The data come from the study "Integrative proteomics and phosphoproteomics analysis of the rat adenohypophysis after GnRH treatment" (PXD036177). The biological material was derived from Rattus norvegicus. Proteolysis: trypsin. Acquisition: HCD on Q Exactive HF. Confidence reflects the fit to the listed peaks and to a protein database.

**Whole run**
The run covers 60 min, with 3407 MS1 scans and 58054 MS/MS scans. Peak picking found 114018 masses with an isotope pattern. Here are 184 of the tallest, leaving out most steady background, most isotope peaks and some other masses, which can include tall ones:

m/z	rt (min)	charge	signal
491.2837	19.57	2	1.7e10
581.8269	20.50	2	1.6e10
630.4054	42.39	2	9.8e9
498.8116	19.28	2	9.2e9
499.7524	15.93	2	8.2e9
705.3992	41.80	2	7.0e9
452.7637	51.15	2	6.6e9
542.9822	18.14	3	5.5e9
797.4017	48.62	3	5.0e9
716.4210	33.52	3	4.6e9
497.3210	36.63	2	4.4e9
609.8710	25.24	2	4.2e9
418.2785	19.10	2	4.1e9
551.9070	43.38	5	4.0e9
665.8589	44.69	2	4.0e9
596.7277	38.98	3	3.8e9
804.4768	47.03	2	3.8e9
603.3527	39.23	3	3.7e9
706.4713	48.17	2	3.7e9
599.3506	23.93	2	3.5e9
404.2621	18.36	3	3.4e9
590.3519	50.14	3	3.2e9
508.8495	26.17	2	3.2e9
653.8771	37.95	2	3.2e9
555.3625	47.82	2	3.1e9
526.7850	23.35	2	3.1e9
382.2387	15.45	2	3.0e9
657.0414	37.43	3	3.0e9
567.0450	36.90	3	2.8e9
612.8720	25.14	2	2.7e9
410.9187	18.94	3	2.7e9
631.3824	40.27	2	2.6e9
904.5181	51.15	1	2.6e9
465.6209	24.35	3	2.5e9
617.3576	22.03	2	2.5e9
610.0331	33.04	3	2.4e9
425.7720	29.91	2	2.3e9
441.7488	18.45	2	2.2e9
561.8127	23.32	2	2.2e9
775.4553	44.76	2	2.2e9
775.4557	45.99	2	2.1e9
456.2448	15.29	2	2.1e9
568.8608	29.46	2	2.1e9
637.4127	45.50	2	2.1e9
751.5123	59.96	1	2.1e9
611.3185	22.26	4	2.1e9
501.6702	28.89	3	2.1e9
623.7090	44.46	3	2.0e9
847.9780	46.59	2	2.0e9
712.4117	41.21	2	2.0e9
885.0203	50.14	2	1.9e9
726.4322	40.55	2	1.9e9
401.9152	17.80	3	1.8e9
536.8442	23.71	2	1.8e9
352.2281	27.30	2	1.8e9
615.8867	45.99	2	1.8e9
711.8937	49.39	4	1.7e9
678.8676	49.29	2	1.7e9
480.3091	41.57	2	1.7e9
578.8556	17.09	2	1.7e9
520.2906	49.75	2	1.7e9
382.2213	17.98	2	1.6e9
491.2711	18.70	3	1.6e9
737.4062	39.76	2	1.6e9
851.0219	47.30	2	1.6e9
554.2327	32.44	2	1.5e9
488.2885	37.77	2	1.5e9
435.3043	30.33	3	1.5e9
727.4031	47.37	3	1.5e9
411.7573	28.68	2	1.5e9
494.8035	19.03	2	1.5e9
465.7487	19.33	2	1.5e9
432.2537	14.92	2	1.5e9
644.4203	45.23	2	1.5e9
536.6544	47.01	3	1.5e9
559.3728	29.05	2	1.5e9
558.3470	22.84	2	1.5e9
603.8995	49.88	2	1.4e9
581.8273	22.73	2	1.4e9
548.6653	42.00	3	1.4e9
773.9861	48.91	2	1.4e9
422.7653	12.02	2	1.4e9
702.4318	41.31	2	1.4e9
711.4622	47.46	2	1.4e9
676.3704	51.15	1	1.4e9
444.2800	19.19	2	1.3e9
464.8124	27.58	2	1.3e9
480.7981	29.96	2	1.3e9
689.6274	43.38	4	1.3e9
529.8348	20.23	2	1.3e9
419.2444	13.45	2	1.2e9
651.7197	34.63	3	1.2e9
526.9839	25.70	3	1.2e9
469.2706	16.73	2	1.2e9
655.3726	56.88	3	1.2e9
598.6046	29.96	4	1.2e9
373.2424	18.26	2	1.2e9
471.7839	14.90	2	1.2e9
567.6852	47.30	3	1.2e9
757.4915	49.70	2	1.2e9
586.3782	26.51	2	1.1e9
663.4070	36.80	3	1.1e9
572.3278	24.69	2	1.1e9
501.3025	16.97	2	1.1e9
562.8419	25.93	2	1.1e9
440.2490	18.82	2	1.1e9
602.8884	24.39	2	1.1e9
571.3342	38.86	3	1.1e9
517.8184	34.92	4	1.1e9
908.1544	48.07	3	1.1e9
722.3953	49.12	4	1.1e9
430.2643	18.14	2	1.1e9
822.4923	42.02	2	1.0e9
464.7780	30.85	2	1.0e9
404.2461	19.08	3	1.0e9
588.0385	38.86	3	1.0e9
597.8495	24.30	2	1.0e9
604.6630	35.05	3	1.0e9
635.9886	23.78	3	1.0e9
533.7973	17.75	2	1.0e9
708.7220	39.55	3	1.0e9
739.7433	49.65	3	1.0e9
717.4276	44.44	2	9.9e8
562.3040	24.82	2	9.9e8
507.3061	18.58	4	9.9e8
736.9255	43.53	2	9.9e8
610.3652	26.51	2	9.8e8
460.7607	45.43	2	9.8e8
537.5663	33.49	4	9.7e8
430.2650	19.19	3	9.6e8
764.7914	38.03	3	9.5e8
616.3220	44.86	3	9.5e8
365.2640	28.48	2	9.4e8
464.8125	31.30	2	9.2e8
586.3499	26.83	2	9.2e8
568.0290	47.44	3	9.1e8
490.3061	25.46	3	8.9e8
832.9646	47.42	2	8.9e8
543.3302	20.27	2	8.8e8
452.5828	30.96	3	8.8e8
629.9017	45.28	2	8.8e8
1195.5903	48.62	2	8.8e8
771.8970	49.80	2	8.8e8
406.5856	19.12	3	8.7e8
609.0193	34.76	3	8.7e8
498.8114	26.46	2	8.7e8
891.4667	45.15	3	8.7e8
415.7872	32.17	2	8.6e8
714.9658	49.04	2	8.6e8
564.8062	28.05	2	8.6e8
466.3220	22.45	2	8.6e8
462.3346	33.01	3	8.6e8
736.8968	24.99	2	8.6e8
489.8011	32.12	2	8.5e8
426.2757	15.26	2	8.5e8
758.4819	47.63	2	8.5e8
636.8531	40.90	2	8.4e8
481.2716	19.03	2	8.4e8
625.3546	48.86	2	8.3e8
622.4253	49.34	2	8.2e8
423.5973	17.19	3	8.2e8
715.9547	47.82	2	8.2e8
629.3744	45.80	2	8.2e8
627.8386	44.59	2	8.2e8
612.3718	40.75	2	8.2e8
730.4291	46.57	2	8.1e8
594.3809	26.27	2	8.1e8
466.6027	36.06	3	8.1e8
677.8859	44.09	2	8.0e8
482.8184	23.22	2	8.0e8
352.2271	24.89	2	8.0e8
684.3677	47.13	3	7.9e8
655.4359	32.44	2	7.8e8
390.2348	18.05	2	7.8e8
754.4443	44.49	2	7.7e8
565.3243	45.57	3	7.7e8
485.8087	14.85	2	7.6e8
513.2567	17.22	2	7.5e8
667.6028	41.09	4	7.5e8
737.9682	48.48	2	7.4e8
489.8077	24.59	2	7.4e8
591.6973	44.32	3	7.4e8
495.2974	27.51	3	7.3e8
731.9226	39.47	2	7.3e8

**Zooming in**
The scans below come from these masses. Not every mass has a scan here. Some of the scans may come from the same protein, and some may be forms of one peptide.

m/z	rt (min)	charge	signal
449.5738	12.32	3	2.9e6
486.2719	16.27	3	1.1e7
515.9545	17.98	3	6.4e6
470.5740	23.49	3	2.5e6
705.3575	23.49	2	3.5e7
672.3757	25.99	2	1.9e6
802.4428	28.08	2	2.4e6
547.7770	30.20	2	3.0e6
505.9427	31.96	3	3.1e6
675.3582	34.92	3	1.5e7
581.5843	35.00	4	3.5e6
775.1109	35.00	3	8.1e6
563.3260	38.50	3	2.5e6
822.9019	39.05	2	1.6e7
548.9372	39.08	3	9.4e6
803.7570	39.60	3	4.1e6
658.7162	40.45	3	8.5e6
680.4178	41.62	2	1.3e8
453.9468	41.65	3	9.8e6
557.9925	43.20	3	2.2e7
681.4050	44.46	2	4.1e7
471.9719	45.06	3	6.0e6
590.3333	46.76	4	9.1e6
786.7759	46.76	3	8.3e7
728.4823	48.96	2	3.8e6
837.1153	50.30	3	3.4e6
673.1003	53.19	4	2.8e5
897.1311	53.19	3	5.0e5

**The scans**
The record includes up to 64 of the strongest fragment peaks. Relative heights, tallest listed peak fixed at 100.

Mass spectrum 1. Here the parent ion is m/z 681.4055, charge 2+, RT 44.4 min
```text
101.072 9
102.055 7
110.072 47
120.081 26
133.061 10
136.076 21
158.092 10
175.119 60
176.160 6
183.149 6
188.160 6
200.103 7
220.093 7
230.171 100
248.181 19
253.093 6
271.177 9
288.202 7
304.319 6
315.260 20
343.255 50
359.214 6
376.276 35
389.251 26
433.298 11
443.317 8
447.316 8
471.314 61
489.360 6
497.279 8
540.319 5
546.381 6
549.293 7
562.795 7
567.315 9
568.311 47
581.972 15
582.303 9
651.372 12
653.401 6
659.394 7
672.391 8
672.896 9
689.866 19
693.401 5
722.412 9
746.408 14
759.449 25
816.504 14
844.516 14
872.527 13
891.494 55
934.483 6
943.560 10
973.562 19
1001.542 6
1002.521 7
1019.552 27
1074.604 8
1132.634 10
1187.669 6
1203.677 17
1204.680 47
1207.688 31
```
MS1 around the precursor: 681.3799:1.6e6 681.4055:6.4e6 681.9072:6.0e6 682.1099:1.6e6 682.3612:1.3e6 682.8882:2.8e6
Marked peaks:
175.119 y1
288.202 y2
389.251 y3
891.494 y7
1019.552 y8
343.255 b1
471.314 b2
844.516 b5
973.562 b6
1074.604 b7
158.092 y1-NH3
271.177 y2-NH3
1001.542 y8-H2O
1002.521 y8-NH3
315.260 a1
443.317 a2
672.896 precursor-NH3++
101.072 imm. Q
102.055 imm. E
136.076 imm. Y
230.171 cleaved tag
ID: [TMT6plex]-LQPLYETLR
Match probability: 99%

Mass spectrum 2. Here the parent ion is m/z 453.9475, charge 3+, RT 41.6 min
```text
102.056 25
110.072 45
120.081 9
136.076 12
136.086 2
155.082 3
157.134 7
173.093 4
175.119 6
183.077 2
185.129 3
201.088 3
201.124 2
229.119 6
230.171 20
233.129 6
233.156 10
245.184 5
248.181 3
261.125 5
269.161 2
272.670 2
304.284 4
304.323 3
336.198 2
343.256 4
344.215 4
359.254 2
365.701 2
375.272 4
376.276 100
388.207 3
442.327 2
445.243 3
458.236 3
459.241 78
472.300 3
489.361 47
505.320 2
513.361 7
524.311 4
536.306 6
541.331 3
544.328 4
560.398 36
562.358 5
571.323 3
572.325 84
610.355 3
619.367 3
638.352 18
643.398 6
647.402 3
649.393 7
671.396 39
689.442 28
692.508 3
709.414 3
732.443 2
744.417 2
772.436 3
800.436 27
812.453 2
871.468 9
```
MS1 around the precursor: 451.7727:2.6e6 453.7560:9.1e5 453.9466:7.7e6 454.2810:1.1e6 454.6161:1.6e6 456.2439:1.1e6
Marked peaks:
376.276 y1
489.361 y2
245.184 y2++
560.398 y3
689.442 y4
344.215 b1
459.241 b2
572.325 b3
671.396 b4
800.436 b5
871.468 b6
359.254 y1-NH3
544.328 a3
643.398 a4
157.134 int AL-CO
173.093 int EA-CO
183.077 int EA-H2O
185.129 int AL
201.088 int EA
201.124 int DL-CO
229.119 int DL
102.056 imm. E
230.171 cleaved tag
ID: [TMT6plex]-NDLVEALK[TMT6plex]
Match probability: 99%

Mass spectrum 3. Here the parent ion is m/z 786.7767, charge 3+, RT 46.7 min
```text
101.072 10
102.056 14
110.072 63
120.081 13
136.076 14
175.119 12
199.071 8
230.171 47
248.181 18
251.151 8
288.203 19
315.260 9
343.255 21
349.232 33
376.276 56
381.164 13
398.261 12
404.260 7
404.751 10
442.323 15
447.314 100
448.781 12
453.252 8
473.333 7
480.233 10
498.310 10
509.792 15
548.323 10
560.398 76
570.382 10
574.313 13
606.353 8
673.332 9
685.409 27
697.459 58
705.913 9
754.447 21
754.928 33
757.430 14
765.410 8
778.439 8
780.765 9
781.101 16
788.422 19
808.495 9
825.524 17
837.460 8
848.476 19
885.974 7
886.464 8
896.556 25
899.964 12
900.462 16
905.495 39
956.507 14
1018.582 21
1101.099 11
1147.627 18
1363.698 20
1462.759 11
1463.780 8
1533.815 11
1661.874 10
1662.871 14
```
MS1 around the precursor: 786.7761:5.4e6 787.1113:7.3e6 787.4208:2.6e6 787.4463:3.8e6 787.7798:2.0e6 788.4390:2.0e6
Marked peaks:
376.276 y1
447.314 y2
560.398 y3
697.459 y4
349.232 y4++
825.524 y5
896.556 y6
448.781 y6++
498.310 y7++
606.353 y9++
837.460 y13++
343.255 b1
442.323 b2
570.382 b3
685.409 b4
848.476 b5
905.495 b6
1018.582 b7
1147.627 b8
1363.698 b10
1462.759 b11
1533.815 b12
1661.874 b13
899.964 b14++
956.507 b15++
808.495 y5-NH3
404.751 y5-NH3++
885.974 y14-H2O++
886.464 y14-NH3++
315.260 a1
780.765 precursor-H2O+++
781.101 precursor-NH3+++
251.151 int HL
101.072 imm. Q
102.056 imm. E
110.072 imm. H
136.076 imm. Y
230.171 cleaved tag
900.462 b14++ isotope
1662.871 b13 isotope
ID: [TMT6plex]-LVQDYGLESEVAQHLAK[TMT6plex]
Match probability: 99%

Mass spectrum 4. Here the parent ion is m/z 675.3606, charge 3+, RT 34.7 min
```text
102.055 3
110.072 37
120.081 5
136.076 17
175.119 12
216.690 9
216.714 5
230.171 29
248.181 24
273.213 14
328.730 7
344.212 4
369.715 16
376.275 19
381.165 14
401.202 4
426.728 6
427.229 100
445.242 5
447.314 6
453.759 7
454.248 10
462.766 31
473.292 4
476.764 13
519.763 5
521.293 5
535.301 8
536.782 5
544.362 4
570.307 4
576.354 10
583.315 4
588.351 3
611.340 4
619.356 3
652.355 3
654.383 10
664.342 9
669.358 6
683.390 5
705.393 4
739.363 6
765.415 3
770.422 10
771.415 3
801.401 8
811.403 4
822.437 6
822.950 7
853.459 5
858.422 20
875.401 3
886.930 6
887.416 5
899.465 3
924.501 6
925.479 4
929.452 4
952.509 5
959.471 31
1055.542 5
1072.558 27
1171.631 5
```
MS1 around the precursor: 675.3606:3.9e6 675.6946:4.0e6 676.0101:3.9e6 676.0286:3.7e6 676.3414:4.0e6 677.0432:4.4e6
Marked peaks:
175.119 y1
535.301 y4
664.342 y5
801.401 y6
401.202 y6++
858.422 y7
959.471 y8
1072.558 y9
536.782 y9++
1171.631 y10
381.165 b1
369.715 b2++
853.459 b3
427.229 b3++
952.509 b4
476.764 b4++
925.479 b12++
669.358 precursor-H2O+++
473.292 int K[TMT6plex]D
102.055 imm. E
110.072 imm. H
120.081 imm. F
230.171 cleaved tag
ID: [TMT6plex]-C[Trioxidation]K[TMT6plex]DVLTGHEFNVR
Match probability: 90%

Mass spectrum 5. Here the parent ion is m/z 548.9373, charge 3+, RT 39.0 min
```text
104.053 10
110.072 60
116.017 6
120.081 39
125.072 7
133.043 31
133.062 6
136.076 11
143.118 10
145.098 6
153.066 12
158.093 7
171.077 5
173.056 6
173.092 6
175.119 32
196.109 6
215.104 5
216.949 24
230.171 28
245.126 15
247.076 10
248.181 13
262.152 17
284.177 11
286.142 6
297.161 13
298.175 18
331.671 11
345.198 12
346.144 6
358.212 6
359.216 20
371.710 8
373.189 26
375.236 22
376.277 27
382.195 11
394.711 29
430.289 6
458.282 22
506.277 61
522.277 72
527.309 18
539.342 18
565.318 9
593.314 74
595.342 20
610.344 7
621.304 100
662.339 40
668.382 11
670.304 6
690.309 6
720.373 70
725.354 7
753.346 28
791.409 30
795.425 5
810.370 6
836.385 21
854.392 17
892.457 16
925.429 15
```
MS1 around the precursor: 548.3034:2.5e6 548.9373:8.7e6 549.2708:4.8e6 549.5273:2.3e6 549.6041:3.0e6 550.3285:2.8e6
Marked peaks:
175.119 y1
262.152 y2
375.236 y3
506.277 y4
621.304 y5
720.373 y6
791.409 y7
892.457 y8
359.216 b1
522.277 b2
593.314 b3
753.346 b4
854.392 b5
925.429 b6
158.093 y1-NH3
245.126 y2-NH3
358.212 y3-NH3
836.385 b5-H2O
565.318 a3
725.354 a4
145.098 int TA-CO
173.092 int TA
215.104 int VD
247.076 int DM
286.142 int AVD
346.144 int VDM
104.053 imm. M
133.043 imm. C(cam)
136.076 imm. Y
230.171 cleaved tag
ID: [TMT6plex]-EYAC[Carbamidomethyl]TAVDMISR
Match probability: 99%

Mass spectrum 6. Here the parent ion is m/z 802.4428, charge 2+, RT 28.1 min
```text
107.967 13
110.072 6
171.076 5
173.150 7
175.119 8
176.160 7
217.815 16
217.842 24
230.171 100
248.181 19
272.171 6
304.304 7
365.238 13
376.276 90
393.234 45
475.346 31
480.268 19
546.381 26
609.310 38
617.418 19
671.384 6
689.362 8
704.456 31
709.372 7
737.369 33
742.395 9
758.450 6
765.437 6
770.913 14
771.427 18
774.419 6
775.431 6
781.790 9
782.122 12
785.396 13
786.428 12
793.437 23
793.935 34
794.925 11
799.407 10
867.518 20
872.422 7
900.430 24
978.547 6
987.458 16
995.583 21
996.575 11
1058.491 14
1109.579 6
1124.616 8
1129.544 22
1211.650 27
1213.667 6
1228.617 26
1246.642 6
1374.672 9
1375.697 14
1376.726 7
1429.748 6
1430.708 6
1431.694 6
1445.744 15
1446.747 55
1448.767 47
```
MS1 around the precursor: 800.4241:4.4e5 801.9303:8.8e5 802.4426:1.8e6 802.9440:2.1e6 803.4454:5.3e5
Marked peaks:
376.276 y1
475.346 y2
546.381 y3
617.418 y4
704.456 y5
867.518 y6
995.583 y7
1124.616 y8
1211.650 y9
393.234 b1
480.268 b2
609.310 b3
737.369 b4
900.430 b5
987.458 b6
1058.491 b7
1129.544 b8
1228.617 b9
978.547 y7-NH3
365.238 a1
709.372 a4
793.437 precursor-H2O++
793.935 precursor-NH3++
230.171 cleaved tag
ID: [TMT6plex]-YSEQYSAAVK[TMT6plex]
Match probability: 99%

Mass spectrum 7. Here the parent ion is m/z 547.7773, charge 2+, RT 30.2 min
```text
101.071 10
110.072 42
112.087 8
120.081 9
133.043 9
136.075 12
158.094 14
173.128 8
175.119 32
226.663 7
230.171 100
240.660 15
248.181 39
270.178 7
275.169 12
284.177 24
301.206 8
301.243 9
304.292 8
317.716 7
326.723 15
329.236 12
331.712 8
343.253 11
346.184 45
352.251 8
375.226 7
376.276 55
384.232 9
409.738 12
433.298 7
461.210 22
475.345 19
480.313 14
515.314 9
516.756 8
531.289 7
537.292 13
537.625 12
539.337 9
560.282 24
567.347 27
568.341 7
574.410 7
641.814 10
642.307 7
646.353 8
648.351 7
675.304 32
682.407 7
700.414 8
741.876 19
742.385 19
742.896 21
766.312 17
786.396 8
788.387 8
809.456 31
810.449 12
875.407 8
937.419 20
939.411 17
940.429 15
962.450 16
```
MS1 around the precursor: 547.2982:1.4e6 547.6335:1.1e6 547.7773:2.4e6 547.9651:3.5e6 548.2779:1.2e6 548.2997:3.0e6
Marked peaks:
175.119 y1
766.312 y6
329.236 b1
515.314 b2
646.353 b3
158.094 y1-NH3
301.243 a1
112.087 imm. R-NH3
133.043 imm. C(cam)
230.171 cleaved tag
ID: [TMT6plex]-VWMC[Carbamidomethyl]GGR
Match probability: 90%

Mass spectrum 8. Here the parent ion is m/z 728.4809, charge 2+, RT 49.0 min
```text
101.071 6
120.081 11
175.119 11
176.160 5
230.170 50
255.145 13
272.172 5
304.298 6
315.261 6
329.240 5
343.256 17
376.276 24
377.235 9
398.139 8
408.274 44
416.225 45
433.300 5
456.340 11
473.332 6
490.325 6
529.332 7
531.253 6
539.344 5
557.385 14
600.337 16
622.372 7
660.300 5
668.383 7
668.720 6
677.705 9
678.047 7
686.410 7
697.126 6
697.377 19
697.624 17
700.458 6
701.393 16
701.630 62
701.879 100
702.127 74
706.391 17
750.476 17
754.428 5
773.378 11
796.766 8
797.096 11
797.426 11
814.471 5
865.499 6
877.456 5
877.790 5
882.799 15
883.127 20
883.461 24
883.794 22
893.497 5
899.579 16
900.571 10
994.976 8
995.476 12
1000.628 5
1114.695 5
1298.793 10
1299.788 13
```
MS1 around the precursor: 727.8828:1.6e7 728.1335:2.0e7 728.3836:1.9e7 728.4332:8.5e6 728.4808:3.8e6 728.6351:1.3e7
Marked peaks:
376.276 y1
899.579 y6
1000.628 y7
343.256 b1
456.340 b2
557.385 b3
315.261 a1
230.170 cleaved tag
ID: [TMT6plex]-LLTPLEIAK[TMT6plex]
Match probability: 90%

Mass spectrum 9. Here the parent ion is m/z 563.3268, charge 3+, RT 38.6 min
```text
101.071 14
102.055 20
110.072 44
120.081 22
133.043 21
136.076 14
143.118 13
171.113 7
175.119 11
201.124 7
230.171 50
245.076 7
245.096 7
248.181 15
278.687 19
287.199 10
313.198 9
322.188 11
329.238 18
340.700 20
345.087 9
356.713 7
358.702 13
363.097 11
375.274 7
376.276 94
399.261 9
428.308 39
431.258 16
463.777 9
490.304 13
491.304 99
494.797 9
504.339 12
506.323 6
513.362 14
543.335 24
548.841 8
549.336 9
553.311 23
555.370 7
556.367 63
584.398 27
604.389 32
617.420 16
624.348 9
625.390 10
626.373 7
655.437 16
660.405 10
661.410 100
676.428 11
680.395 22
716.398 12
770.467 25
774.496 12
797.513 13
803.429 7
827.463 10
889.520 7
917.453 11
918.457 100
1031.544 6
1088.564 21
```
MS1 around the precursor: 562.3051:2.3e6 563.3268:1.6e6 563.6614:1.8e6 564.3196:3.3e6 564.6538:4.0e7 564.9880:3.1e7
Marked peaks:
376.276 y1
504.339 y2
617.420 y3
431.258 y5++
543.335 b3
680.395 b4
340.700 b4++
827.463 b5
797.513 y5-CH4SO
399.261 y5-CH4SO++
101.071 imm. Q
102.055 imm. E
110.072 imm. H
120.081 imm. F
230.171 cleaved tag
ID: [TMT6plex]-ALEHFPM[Oxidation]LQK[TMT6plex]
Match probability: 99%

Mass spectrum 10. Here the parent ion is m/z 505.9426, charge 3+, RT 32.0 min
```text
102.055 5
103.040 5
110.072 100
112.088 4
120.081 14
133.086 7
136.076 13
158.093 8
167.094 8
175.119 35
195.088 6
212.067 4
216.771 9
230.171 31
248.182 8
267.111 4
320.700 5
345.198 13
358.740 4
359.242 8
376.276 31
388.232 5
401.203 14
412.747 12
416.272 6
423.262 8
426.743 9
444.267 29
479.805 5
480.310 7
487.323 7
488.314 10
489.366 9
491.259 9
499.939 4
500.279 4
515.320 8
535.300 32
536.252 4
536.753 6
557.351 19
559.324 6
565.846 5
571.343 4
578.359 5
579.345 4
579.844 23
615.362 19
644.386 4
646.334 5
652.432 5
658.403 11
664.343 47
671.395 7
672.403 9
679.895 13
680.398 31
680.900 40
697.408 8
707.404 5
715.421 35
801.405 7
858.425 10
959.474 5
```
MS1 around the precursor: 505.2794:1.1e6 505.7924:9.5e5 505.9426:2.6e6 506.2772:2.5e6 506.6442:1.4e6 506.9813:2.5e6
Compared with scan 4, the neutral mass is about 508.25 Da lighter. Shared peaks include scan 4's y1, y4, y5, y6, y6++, y7 and y8. Moved by the same mass: that scan's b3 to 345.198 (b1 here), b4 to 444.267 (b2 here).
Marked peaks:
175.119 y1
388.232 y3
535.300 y4
664.343 y5
801.405 y6
401.203 y6++
858.425 y7
959.474 y8
345.198 b1
444.267 b2
557.351 b3
658.403 b4
715.421 b5
426.743 b6++
158.093 y1-NH3
646.334 y5-H2O
697.408 b5-H2O
416.272 a2
499.939 precursor-H2O+++
167.094 int GH-CO
195.088 int GH
267.111 int HE
102.055 imm. E
110.072 imm. H
112.088 imm. R-NH3
120.081 imm. F
230.171 cleaved tag
500.279 precursor-H2O+++ isotope
ID: [TMT6plex]-DVLTGHEFNVR
Match probability: 99%

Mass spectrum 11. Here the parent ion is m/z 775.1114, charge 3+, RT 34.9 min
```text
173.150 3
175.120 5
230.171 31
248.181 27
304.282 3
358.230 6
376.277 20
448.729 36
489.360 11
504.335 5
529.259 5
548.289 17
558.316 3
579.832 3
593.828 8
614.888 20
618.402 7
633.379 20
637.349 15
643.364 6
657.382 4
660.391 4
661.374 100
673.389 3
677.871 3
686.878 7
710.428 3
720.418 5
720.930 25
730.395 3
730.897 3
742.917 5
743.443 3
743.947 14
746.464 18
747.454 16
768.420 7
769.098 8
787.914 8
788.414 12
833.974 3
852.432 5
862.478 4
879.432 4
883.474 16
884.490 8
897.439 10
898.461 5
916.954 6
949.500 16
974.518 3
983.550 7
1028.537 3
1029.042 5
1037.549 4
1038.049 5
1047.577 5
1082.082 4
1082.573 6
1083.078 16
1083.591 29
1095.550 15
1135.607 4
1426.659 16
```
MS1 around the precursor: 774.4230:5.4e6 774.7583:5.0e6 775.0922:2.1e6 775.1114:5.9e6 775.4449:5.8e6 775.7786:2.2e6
Marked peaks:
376.277 y1
504.335 y2
633.379 y3
720.418 y4
883.474 y5
1095.550 y7
833.974 y10++
983.550 y13++
358.230 b1
657.382 b4
614.888 b7++
720.930 b9++
974.518 b13++
769.098 precursor-H2O+++
230.171 cleaved tag
ID: [TMT6plex]-QGLETLK[TMT6plex]PDYSEQK[TMT6plex]
Match probability: 99%

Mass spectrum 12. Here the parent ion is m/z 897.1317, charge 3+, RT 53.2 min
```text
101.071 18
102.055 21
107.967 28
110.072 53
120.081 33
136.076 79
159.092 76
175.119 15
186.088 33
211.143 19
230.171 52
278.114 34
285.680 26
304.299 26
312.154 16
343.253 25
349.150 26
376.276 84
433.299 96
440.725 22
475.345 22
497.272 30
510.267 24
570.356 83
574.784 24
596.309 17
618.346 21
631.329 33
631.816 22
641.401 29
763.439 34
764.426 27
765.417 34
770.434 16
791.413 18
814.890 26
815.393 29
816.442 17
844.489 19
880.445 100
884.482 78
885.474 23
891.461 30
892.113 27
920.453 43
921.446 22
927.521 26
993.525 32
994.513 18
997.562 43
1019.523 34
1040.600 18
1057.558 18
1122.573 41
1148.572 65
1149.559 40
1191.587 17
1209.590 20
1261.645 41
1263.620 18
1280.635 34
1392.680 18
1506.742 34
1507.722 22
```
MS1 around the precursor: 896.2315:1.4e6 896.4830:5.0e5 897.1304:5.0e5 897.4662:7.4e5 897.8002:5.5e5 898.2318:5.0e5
Marked peaks:
376.276 y1
433.299 y2
570.356 y3
285.680 y3++
641.401 y4
770.434 y5
884.482 y6
997.562 y7
885.474 y13++
343.253 b1
791.413 b5
920.453 b6
1019.523 b7
1148.572 b8
1261.645 b9
1392.680 b10
1506.742 b11
1280.635 y9-NH3
891.461 precursor-NH3+++
102.055 imm. E
110.072 imm. H
120.081 imm. F
159.092 imm. W
230.171 cleaved tag
ID: [TMT6plex]-IFGEDEVELMNWLNEAHGK[TMT6plex]
Match probability: 99%

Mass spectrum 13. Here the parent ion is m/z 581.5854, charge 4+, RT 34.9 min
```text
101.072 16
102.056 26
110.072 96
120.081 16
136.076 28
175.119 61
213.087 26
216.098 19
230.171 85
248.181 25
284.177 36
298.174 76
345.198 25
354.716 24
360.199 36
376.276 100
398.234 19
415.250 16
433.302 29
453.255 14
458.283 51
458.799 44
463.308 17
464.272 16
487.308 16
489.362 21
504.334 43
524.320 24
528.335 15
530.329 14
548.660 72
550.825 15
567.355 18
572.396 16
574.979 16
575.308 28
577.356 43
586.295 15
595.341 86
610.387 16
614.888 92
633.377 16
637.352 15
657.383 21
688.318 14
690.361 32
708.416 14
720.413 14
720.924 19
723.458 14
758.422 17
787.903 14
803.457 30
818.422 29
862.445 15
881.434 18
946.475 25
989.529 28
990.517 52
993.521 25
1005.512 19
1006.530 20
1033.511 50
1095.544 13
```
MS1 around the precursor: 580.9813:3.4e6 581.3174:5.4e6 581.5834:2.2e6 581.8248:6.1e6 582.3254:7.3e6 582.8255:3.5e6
The same neutral mass as scan 11, at another charge and at about the same time. The peaks in common include scan 11's b4, b7++, b9++, y1, y2, y3, y4 and y7.
Marked peaks:
376.276 y1
504.334 y2
633.377 y3
720.413 y4
1095.544 y7
415.250 b2
528.335 b3
657.383 b4
758.422 b5
614.888 b7++
720.924 b9++
487.308 y2-NH3
572.396 int TLK[TMT6plex]
101.072 imm. Q
102.056 imm. E
136.076 imm. Y
230.171 cleaved tag
ID: [TMT6plex]-QGLETLK[TMT6plex]PDYSEQK[TMT6plex]
Match probability: 99%
Probable second peptide in the scan: [TMT6plex]-DLHLSQQC[Carbamidomethyl]ELLR (3+, m/z 580.98): y1 175.119, b2 458.283, y4 530.329, b3 595.341, y5 690.361, y6 818.422, y7 946.475, y8 1033.511

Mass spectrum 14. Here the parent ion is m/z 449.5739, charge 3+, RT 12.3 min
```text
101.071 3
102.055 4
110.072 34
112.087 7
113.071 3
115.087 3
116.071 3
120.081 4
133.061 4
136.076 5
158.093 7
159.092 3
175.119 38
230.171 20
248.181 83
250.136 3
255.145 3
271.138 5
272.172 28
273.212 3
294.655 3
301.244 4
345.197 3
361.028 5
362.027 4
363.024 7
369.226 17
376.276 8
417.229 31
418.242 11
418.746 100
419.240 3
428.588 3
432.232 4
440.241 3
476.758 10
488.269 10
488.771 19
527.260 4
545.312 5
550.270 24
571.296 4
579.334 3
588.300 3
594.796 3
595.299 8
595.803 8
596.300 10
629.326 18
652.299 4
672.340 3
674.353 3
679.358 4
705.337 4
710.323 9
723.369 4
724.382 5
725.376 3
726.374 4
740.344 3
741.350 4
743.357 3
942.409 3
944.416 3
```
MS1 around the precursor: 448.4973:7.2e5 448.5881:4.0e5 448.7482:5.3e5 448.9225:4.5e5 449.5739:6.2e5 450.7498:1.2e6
Marked peaks:
175.119 y1
571.296 y5
672.340 y6
345.197 b1
432.232 b2
545.312 b3
674.353 b4
158.093 y1-NH3
102.055 imm. E
110.072 imm. H
112.087 imm. R-NH3
230.171 cleaved tag
ID: [TMT6plex]-DSLETSATHR selected as M+1
Match probability: 40%

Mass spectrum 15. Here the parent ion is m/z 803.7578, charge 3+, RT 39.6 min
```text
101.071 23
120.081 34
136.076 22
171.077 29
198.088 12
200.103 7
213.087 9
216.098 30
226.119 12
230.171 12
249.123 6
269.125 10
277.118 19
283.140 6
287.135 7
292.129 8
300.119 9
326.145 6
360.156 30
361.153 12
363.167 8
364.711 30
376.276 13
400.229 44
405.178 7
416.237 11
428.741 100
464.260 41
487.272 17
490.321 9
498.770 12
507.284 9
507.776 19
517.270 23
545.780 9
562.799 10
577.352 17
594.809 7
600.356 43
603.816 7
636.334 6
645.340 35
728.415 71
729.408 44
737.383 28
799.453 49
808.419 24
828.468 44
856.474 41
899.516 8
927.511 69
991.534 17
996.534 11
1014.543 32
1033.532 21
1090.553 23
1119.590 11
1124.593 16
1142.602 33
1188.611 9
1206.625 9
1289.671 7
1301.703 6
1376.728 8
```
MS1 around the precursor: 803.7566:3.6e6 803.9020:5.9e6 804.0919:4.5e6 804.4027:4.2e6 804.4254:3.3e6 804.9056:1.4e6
Marked peaks:
376.276 y1
490.321 y2
577.352 y3
737.383 y4
808.419 y5
1033.532 y7
517.270 y7++
1090.553 y8
545.780 y8++
487.272 b2
600.356 b3
828.468 b5
991.534 b6
1119.590 b7
1206.625 b8
1376.728 b10
1188.611 b8-H2O
1301.703 b9-H2O
283.140 int GPQ
101.071 imm. Q
136.076 imm. Y
230.171 cleaved tag
ID: [TMT6plex]-EQLEVYQSLGPQAC[Carbamidomethyl]SNK[TMT6plex]
Match probability: 99%

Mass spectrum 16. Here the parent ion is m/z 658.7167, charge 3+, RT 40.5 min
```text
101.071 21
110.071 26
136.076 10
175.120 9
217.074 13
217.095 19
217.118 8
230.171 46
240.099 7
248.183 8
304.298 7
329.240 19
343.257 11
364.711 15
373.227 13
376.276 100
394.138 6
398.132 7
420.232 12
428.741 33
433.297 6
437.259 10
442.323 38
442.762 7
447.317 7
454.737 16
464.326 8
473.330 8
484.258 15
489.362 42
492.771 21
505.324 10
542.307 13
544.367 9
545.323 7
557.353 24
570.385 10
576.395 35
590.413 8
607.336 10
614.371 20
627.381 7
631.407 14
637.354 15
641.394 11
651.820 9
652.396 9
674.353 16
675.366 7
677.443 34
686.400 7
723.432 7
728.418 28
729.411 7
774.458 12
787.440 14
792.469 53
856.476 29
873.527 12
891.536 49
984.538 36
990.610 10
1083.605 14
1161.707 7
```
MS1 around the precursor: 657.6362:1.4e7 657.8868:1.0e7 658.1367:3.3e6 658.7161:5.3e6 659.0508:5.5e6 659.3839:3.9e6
Marked peaks:
376.276 y1
489.362 y2
576.395 y3
677.443 y4
792.469 y5
891.536 y6
990.610 y7
329.240 b1
442.323 b2
557.353 b3
614.371 b4
728.418 b5
856.476 b6
984.538 b7
1083.605 b8
774.458 y5-H2O
873.527 y6-H2O
101.071 imm. Q
230.171 cleaved tag
ID: [TMT6plex]-VLN[Deamidated]GNQQVVDTSLK[TMT6plex]
Match probability: 99%

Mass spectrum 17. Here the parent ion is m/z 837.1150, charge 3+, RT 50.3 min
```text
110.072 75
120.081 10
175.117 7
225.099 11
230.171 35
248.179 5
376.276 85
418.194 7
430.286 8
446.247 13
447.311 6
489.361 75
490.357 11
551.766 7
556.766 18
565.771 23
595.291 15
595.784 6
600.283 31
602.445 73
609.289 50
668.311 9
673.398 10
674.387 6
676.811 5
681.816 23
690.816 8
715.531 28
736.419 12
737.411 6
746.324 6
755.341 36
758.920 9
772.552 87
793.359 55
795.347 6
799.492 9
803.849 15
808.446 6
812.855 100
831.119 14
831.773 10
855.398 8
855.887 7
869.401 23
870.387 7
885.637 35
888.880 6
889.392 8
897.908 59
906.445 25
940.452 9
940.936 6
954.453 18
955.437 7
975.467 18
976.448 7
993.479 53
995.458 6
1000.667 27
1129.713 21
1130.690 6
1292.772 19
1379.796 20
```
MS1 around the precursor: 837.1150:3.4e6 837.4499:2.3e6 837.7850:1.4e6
Marked peaks:
376.276 y1
489.361 y2
602.445 y3
715.531 y4
772.552 y5
885.637 y6
1000.667 y7
1129.713 y8
1292.772 y9
1379.796 y10
446.247 b2
793.359 b5
906.445 b6
993.479 b7
565.771 b8++
609.289 b9++
690.816 b10++
755.341 b11++
812.855 b12++
869.401 b13++
897.908 b14++
954.453 b15++
975.467 b7-H2O
556.766 b8-H2O++
600.283 b9-H2O++
681.816 b10-H2O++
803.849 b12-H2O++
831.119 precursor-H2O+++
225.099 int SH
110.072 imm. H
230.171 cleaved tag
ID: [TMT6plex]-TDMTDISHSYEDLGLLLK[TMT6plex]
Match probability: 99%

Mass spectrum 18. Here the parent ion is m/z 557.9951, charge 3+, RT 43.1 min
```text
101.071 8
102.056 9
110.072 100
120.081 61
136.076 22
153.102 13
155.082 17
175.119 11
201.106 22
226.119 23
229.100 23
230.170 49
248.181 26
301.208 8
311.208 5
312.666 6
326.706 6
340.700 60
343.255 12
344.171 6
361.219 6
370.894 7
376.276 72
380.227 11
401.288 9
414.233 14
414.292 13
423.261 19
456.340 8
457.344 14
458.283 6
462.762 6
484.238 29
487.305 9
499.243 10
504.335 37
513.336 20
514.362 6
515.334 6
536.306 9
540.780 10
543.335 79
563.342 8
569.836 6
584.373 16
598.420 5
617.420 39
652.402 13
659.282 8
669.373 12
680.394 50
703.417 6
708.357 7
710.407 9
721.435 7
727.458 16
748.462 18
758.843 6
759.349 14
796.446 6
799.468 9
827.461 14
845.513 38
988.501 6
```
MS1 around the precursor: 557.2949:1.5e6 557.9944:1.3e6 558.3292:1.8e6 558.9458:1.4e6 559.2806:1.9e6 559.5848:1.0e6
Relative to scan 9, this peptide measures about 16.00 Da lighter. Shared peaks include scan 9's b3, b4, b4++, b5, y1, y2 and y3. Moved by the same mass, divided by the ion's charge: that scan's y5++ to 423.261.
Marked peaks:
376.276 y1
504.335 y2
617.420 y3
748.462 y4
845.513 y5
423.261 y5++
301.208 b1
414.292 b2
543.335 b3
680.394 b4
340.700 b4++
827.461 b5
414.233 b5++
462.762 b6++
487.305 y2-NH3
515.334 a3
652.402 a4
799.468 a5
201.106 int PM-CO
229.100 int PM
101.071 imm. Q
102.056 imm. E
110.072 imm. H
120.081 imm. F
230.170 cleaved tag
ID: [TMT6plex]-ALEHFPMLQK[TMT6plex]
Match probability: 99%

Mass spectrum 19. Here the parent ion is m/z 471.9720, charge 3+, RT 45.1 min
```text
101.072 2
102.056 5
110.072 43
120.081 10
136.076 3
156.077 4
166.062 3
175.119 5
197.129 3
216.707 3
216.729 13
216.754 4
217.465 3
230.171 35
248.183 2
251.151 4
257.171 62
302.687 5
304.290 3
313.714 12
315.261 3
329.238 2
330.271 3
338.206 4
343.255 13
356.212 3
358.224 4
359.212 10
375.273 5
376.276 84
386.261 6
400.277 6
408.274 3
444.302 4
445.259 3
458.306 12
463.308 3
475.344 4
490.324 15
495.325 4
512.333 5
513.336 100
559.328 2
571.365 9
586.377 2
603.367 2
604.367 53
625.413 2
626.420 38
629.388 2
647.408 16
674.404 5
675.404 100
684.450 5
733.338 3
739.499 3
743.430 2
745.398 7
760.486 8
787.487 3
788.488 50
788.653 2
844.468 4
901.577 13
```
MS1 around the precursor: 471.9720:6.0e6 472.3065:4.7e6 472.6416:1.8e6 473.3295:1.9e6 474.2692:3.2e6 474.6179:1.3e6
Marked peaks:
376.276 y1
513.336 y2
257.171 y2++
626.420 y3
313.714 y3++
739.499 y4
343.255 b1
490.324 b2
604.367 b3
675.404 b4
788.488 b5
901.577 b6
495.325 y2-H2O
315.261 a1
647.408 a4
251.151 int IH
110.072 imm. H
120.081 imm. F
230.171 cleaved tag
ID: [TMT6plex]-LFNAIIHK[TMT6plex]
Match probability: 99%

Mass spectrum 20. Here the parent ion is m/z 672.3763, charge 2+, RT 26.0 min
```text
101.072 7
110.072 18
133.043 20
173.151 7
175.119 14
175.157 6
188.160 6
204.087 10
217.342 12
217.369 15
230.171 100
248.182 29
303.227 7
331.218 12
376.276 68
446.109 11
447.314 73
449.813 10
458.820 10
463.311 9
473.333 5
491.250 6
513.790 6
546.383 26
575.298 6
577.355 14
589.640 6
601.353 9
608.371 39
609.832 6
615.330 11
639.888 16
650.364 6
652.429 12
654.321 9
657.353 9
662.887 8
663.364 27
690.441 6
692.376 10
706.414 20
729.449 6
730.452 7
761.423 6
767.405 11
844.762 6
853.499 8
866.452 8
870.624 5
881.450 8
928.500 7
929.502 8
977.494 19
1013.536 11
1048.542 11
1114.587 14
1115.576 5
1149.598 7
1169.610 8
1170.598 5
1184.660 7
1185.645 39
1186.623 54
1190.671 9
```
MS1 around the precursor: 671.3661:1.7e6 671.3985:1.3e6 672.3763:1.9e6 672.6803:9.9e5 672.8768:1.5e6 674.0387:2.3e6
Marked peaks:
376.276 y1
463.311 y2
577.355 y3
690.441 y4
853.499 y5
1013.536 y6
331.218 b1
491.250 b2
654.321 b3
767.405 b4
881.450 b5
303.227 a1
663.364 precursor-H2O++
133.043 imm. C(cam)
230.171 cleaved tag
ID: [TMT6plex]-TC[Carbamidomethyl]YLNSK[TMT6plex]
Match probability: 99%

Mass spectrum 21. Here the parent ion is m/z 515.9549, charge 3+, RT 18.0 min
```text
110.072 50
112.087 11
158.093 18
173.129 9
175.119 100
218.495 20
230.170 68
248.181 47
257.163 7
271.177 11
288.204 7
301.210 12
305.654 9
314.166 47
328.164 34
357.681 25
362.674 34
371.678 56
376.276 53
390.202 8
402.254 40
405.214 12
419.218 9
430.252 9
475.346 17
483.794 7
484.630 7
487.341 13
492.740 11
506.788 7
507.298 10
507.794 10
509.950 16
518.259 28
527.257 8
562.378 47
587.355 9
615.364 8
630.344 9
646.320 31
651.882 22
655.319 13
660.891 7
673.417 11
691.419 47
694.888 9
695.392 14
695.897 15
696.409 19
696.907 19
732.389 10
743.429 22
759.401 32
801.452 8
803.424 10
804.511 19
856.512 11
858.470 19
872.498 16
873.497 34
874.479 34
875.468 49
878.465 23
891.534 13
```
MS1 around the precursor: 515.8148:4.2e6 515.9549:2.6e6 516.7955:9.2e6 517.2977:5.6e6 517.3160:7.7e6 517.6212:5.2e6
Marked peaks:
376.276 y1
475.346 y2
562.378 y3
691.419 y4
804.511 y5
891.534 y6
390.202 b1
518.259 b2
655.319 b3
328.164 b3++
371.678 b4++
492.740 b6++
673.417 y4-H2O
362.674 b4-H2O++
419.218 b5-H2O++
527.257 b7-H2O++
509.950 precursor-H2O+++
110.072 imm. H
230.170 cleaved tag
ID: [TMT6plex]-C[Carbamidomethyl]QHSLESVK[TMT6plex]
Match probability: 99%

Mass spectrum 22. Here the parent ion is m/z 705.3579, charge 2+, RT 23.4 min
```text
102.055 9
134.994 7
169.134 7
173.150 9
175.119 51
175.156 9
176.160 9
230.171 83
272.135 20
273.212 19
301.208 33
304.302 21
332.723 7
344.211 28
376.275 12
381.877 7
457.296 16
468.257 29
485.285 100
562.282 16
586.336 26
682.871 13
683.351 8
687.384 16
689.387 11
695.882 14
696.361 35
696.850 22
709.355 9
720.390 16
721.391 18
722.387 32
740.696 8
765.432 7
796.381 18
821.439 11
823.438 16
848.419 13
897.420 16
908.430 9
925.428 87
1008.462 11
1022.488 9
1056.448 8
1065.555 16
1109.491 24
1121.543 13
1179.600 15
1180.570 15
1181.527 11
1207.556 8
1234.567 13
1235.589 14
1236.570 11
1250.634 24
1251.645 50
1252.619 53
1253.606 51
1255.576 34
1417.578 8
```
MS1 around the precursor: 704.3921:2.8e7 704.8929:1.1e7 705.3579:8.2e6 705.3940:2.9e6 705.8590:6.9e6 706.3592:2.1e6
Marked peaks:
175.119 y1
485.285 y4
848.419 y7
1008.462 y8
1109.491 y9
301.208 b1
562.282 b3
709.355 b4
796.381 b5
925.428 b6
1022.488 b7
1121.543 b8
1235.589 b9
272.135 y2-NH3
468.257 y4-NH3
683.351 y6-H2O
273.212 a1
696.361 precursor-H2O++
696.850 precursor-NH3++
102.055 imm. E
230.171 cleaved tag
ID: [TMT6plex]-ATC[Carbamidomethyl]FSEPVNR
Match probability: 99%

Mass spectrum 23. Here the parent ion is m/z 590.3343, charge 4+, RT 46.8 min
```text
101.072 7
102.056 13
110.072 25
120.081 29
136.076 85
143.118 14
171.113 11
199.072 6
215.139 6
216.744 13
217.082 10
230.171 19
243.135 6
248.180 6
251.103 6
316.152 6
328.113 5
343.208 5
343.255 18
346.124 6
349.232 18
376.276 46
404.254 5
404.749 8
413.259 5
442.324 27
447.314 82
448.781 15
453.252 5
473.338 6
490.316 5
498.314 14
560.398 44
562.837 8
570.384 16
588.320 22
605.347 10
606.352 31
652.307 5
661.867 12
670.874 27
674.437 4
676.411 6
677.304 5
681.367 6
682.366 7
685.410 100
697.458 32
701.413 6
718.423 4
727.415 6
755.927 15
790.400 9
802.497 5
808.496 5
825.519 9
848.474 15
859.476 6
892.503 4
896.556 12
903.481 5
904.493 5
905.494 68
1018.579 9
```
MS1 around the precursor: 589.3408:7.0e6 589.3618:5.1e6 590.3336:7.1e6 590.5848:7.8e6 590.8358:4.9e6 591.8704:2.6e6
Same neutral mass as scan 3, at another charge and at about the same time. The peaks in common include that scan's y3, y4, y4++, y5, y6, y6++, y7++ and y9++.
Marked peaks:
376.276 y1
447.314 y2
560.398 y3
697.458 y4
349.232 y4++
825.519 y5
413.259 y5++
896.556 y6
448.781 y6++
498.314 y7++
562.837 y8++
606.352 y9++
670.874 y10++
727.415 y11++
755.927 y12++
343.255 b1
442.324 b2
570.384 b3
685.410 b4
848.474 b5
905.494 b6
1018.579 b7
808.496 y5-NH3
404.749 y5-NH3++
661.867 y10-H2O++
143.118 int GL-CO
171.113 int GL
199.072 int ES-H2O
215.139 int LE-CO
217.082 int ES
243.135 int LE
316.152 int SEV
328.113 int ESE-H2O
346.124 int ESE
101.072 imm. Q
102.056 imm. E
110.072 imm. H
136.076 imm. Y
230.171 cleaved tag
ID: [TMT6plex]-LVQDYGLESEVAQHLAK[TMT6plex]
Match probability: 99%

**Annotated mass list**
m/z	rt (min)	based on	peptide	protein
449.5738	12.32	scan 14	[TMT6plex]-DSLETSATHR selected as M+1 (only a guess)	Dst, if the peptide is right
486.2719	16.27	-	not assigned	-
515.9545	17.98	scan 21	[TMT6plex]-C[Carbamidomethyl]QHSLESVK[TMT6plex]	Dst
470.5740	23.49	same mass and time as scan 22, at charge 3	[TMT6plex]-ATC[Carbamidomethyl]FSEPVNR	Gpd2
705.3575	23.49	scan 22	[TMT6plex]-ATC[Carbamidomethyl]FSEPVNR	Gpd2
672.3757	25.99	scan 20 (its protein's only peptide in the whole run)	[TMT6plex]-TC[Carbamidomethyl]YLNSK[TMT6plex]	Tmem45a (rests on one peptide)
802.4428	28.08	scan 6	[TMT6plex]-YSEQYSAAVK[TMT6plex]	Dst
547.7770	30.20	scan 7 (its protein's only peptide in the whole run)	[TMT6plex]-VWMC[Carbamidomethyl]GGR	Galnt10 (rests on one peptide)
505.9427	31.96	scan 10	[TMT6plex]-DVLTGHEFNVR	Gpd2
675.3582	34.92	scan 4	[TMT6plex]-C[Trioxidation]K[TMT6plex]DVLTGHEFNVR	Gpd2
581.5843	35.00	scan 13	[TMT6plex]-QGLETLK[TMT6plex]PDYSEQK[TMT6plex]	Nufip2
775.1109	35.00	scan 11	[TMT6plex]-QGLETLK[TMT6plex]PDYSEQK[TMT6plex]	Nufip2
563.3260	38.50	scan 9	[TMT6plex]-ALEHFPM[Oxidation]LQK[TMT6plex]	Gpd2
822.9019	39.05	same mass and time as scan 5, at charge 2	[TMT6plex]-EYAC[Carbamidomethyl]TAVDMISR	Gpd2
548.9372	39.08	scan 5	[TMT6plex]-EYAC[Carbamidomethyl]TAVDMISR	Gpd2
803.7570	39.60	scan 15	[TMT6plex]-EQLEVYQSLGPQAC[Carbamidomethyl]SNK[TMT6plex]	Dst
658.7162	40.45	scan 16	[TMT6plex]-VLN[Deamidated]GNQQVVDTSLK[TMT6plex]	Nufip2
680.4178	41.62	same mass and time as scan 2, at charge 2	[TMT6plex]-NDLVEALK[TMT6plex]	Capzb
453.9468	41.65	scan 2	[TMT6plex]-NDLVEALK[TMT6plex]	Capzb
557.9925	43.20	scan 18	[TMT6plex]-ALEHFPMLQK[TMT6plex]	Gpd2
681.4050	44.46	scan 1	[TMT6plex]-LQPLYETLR	Dst
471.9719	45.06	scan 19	[TMT6plex]-LFNAIIHK[TMT6plex]	Dst
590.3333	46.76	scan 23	[TMT6plex]-LVQDYGLESEVAQHLAK[TMT6plex]	Gpd2
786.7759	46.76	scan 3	[TMT6plex]-LVQDYGLESEVAQHLAK[TMT6plex]	Gpd2
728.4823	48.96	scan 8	[TMT6plex]-LLTPLEIAK[TMT6plex]	a variant or close relative of Dst
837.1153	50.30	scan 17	[TMT6plex]-TDMTDISHSYEDLGLLLK[TMT6plex]	Dst
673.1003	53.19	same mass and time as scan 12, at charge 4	[TMT6plex]-IFGEDEVELMNWLNEAHGK[TMT6plex]	Dst
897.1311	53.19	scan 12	[TMT6plex]-IFGEDEVELMNWLNEAHGK[TMT6plex]	Dst

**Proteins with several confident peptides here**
- Scans 1, 6, 8, 12, 15, 17, 19 and 21: 8 peptides of Dystonin (Dst, A0A8I5ZQD4) or of its close relatives. Scan 14 may belong here too.
- Scans 3, 4, 5, 9, 10, 18, 22 and 23: 6 peptides of Glycerol-3-phosphate dehydrogenase, mitochondrial (Gpd2, P35571). These scans cover residues 43-52, 200-209, 270-282, 483-499 and 543-554 of its 727 residues.
- Scans 11, 13 and 16: 2 peptides of Nuclear FMR1 interacting protein 2 (Nufip2, D3ZC82). These scans cover residues 123-136 and 255-268 of its 691 residues.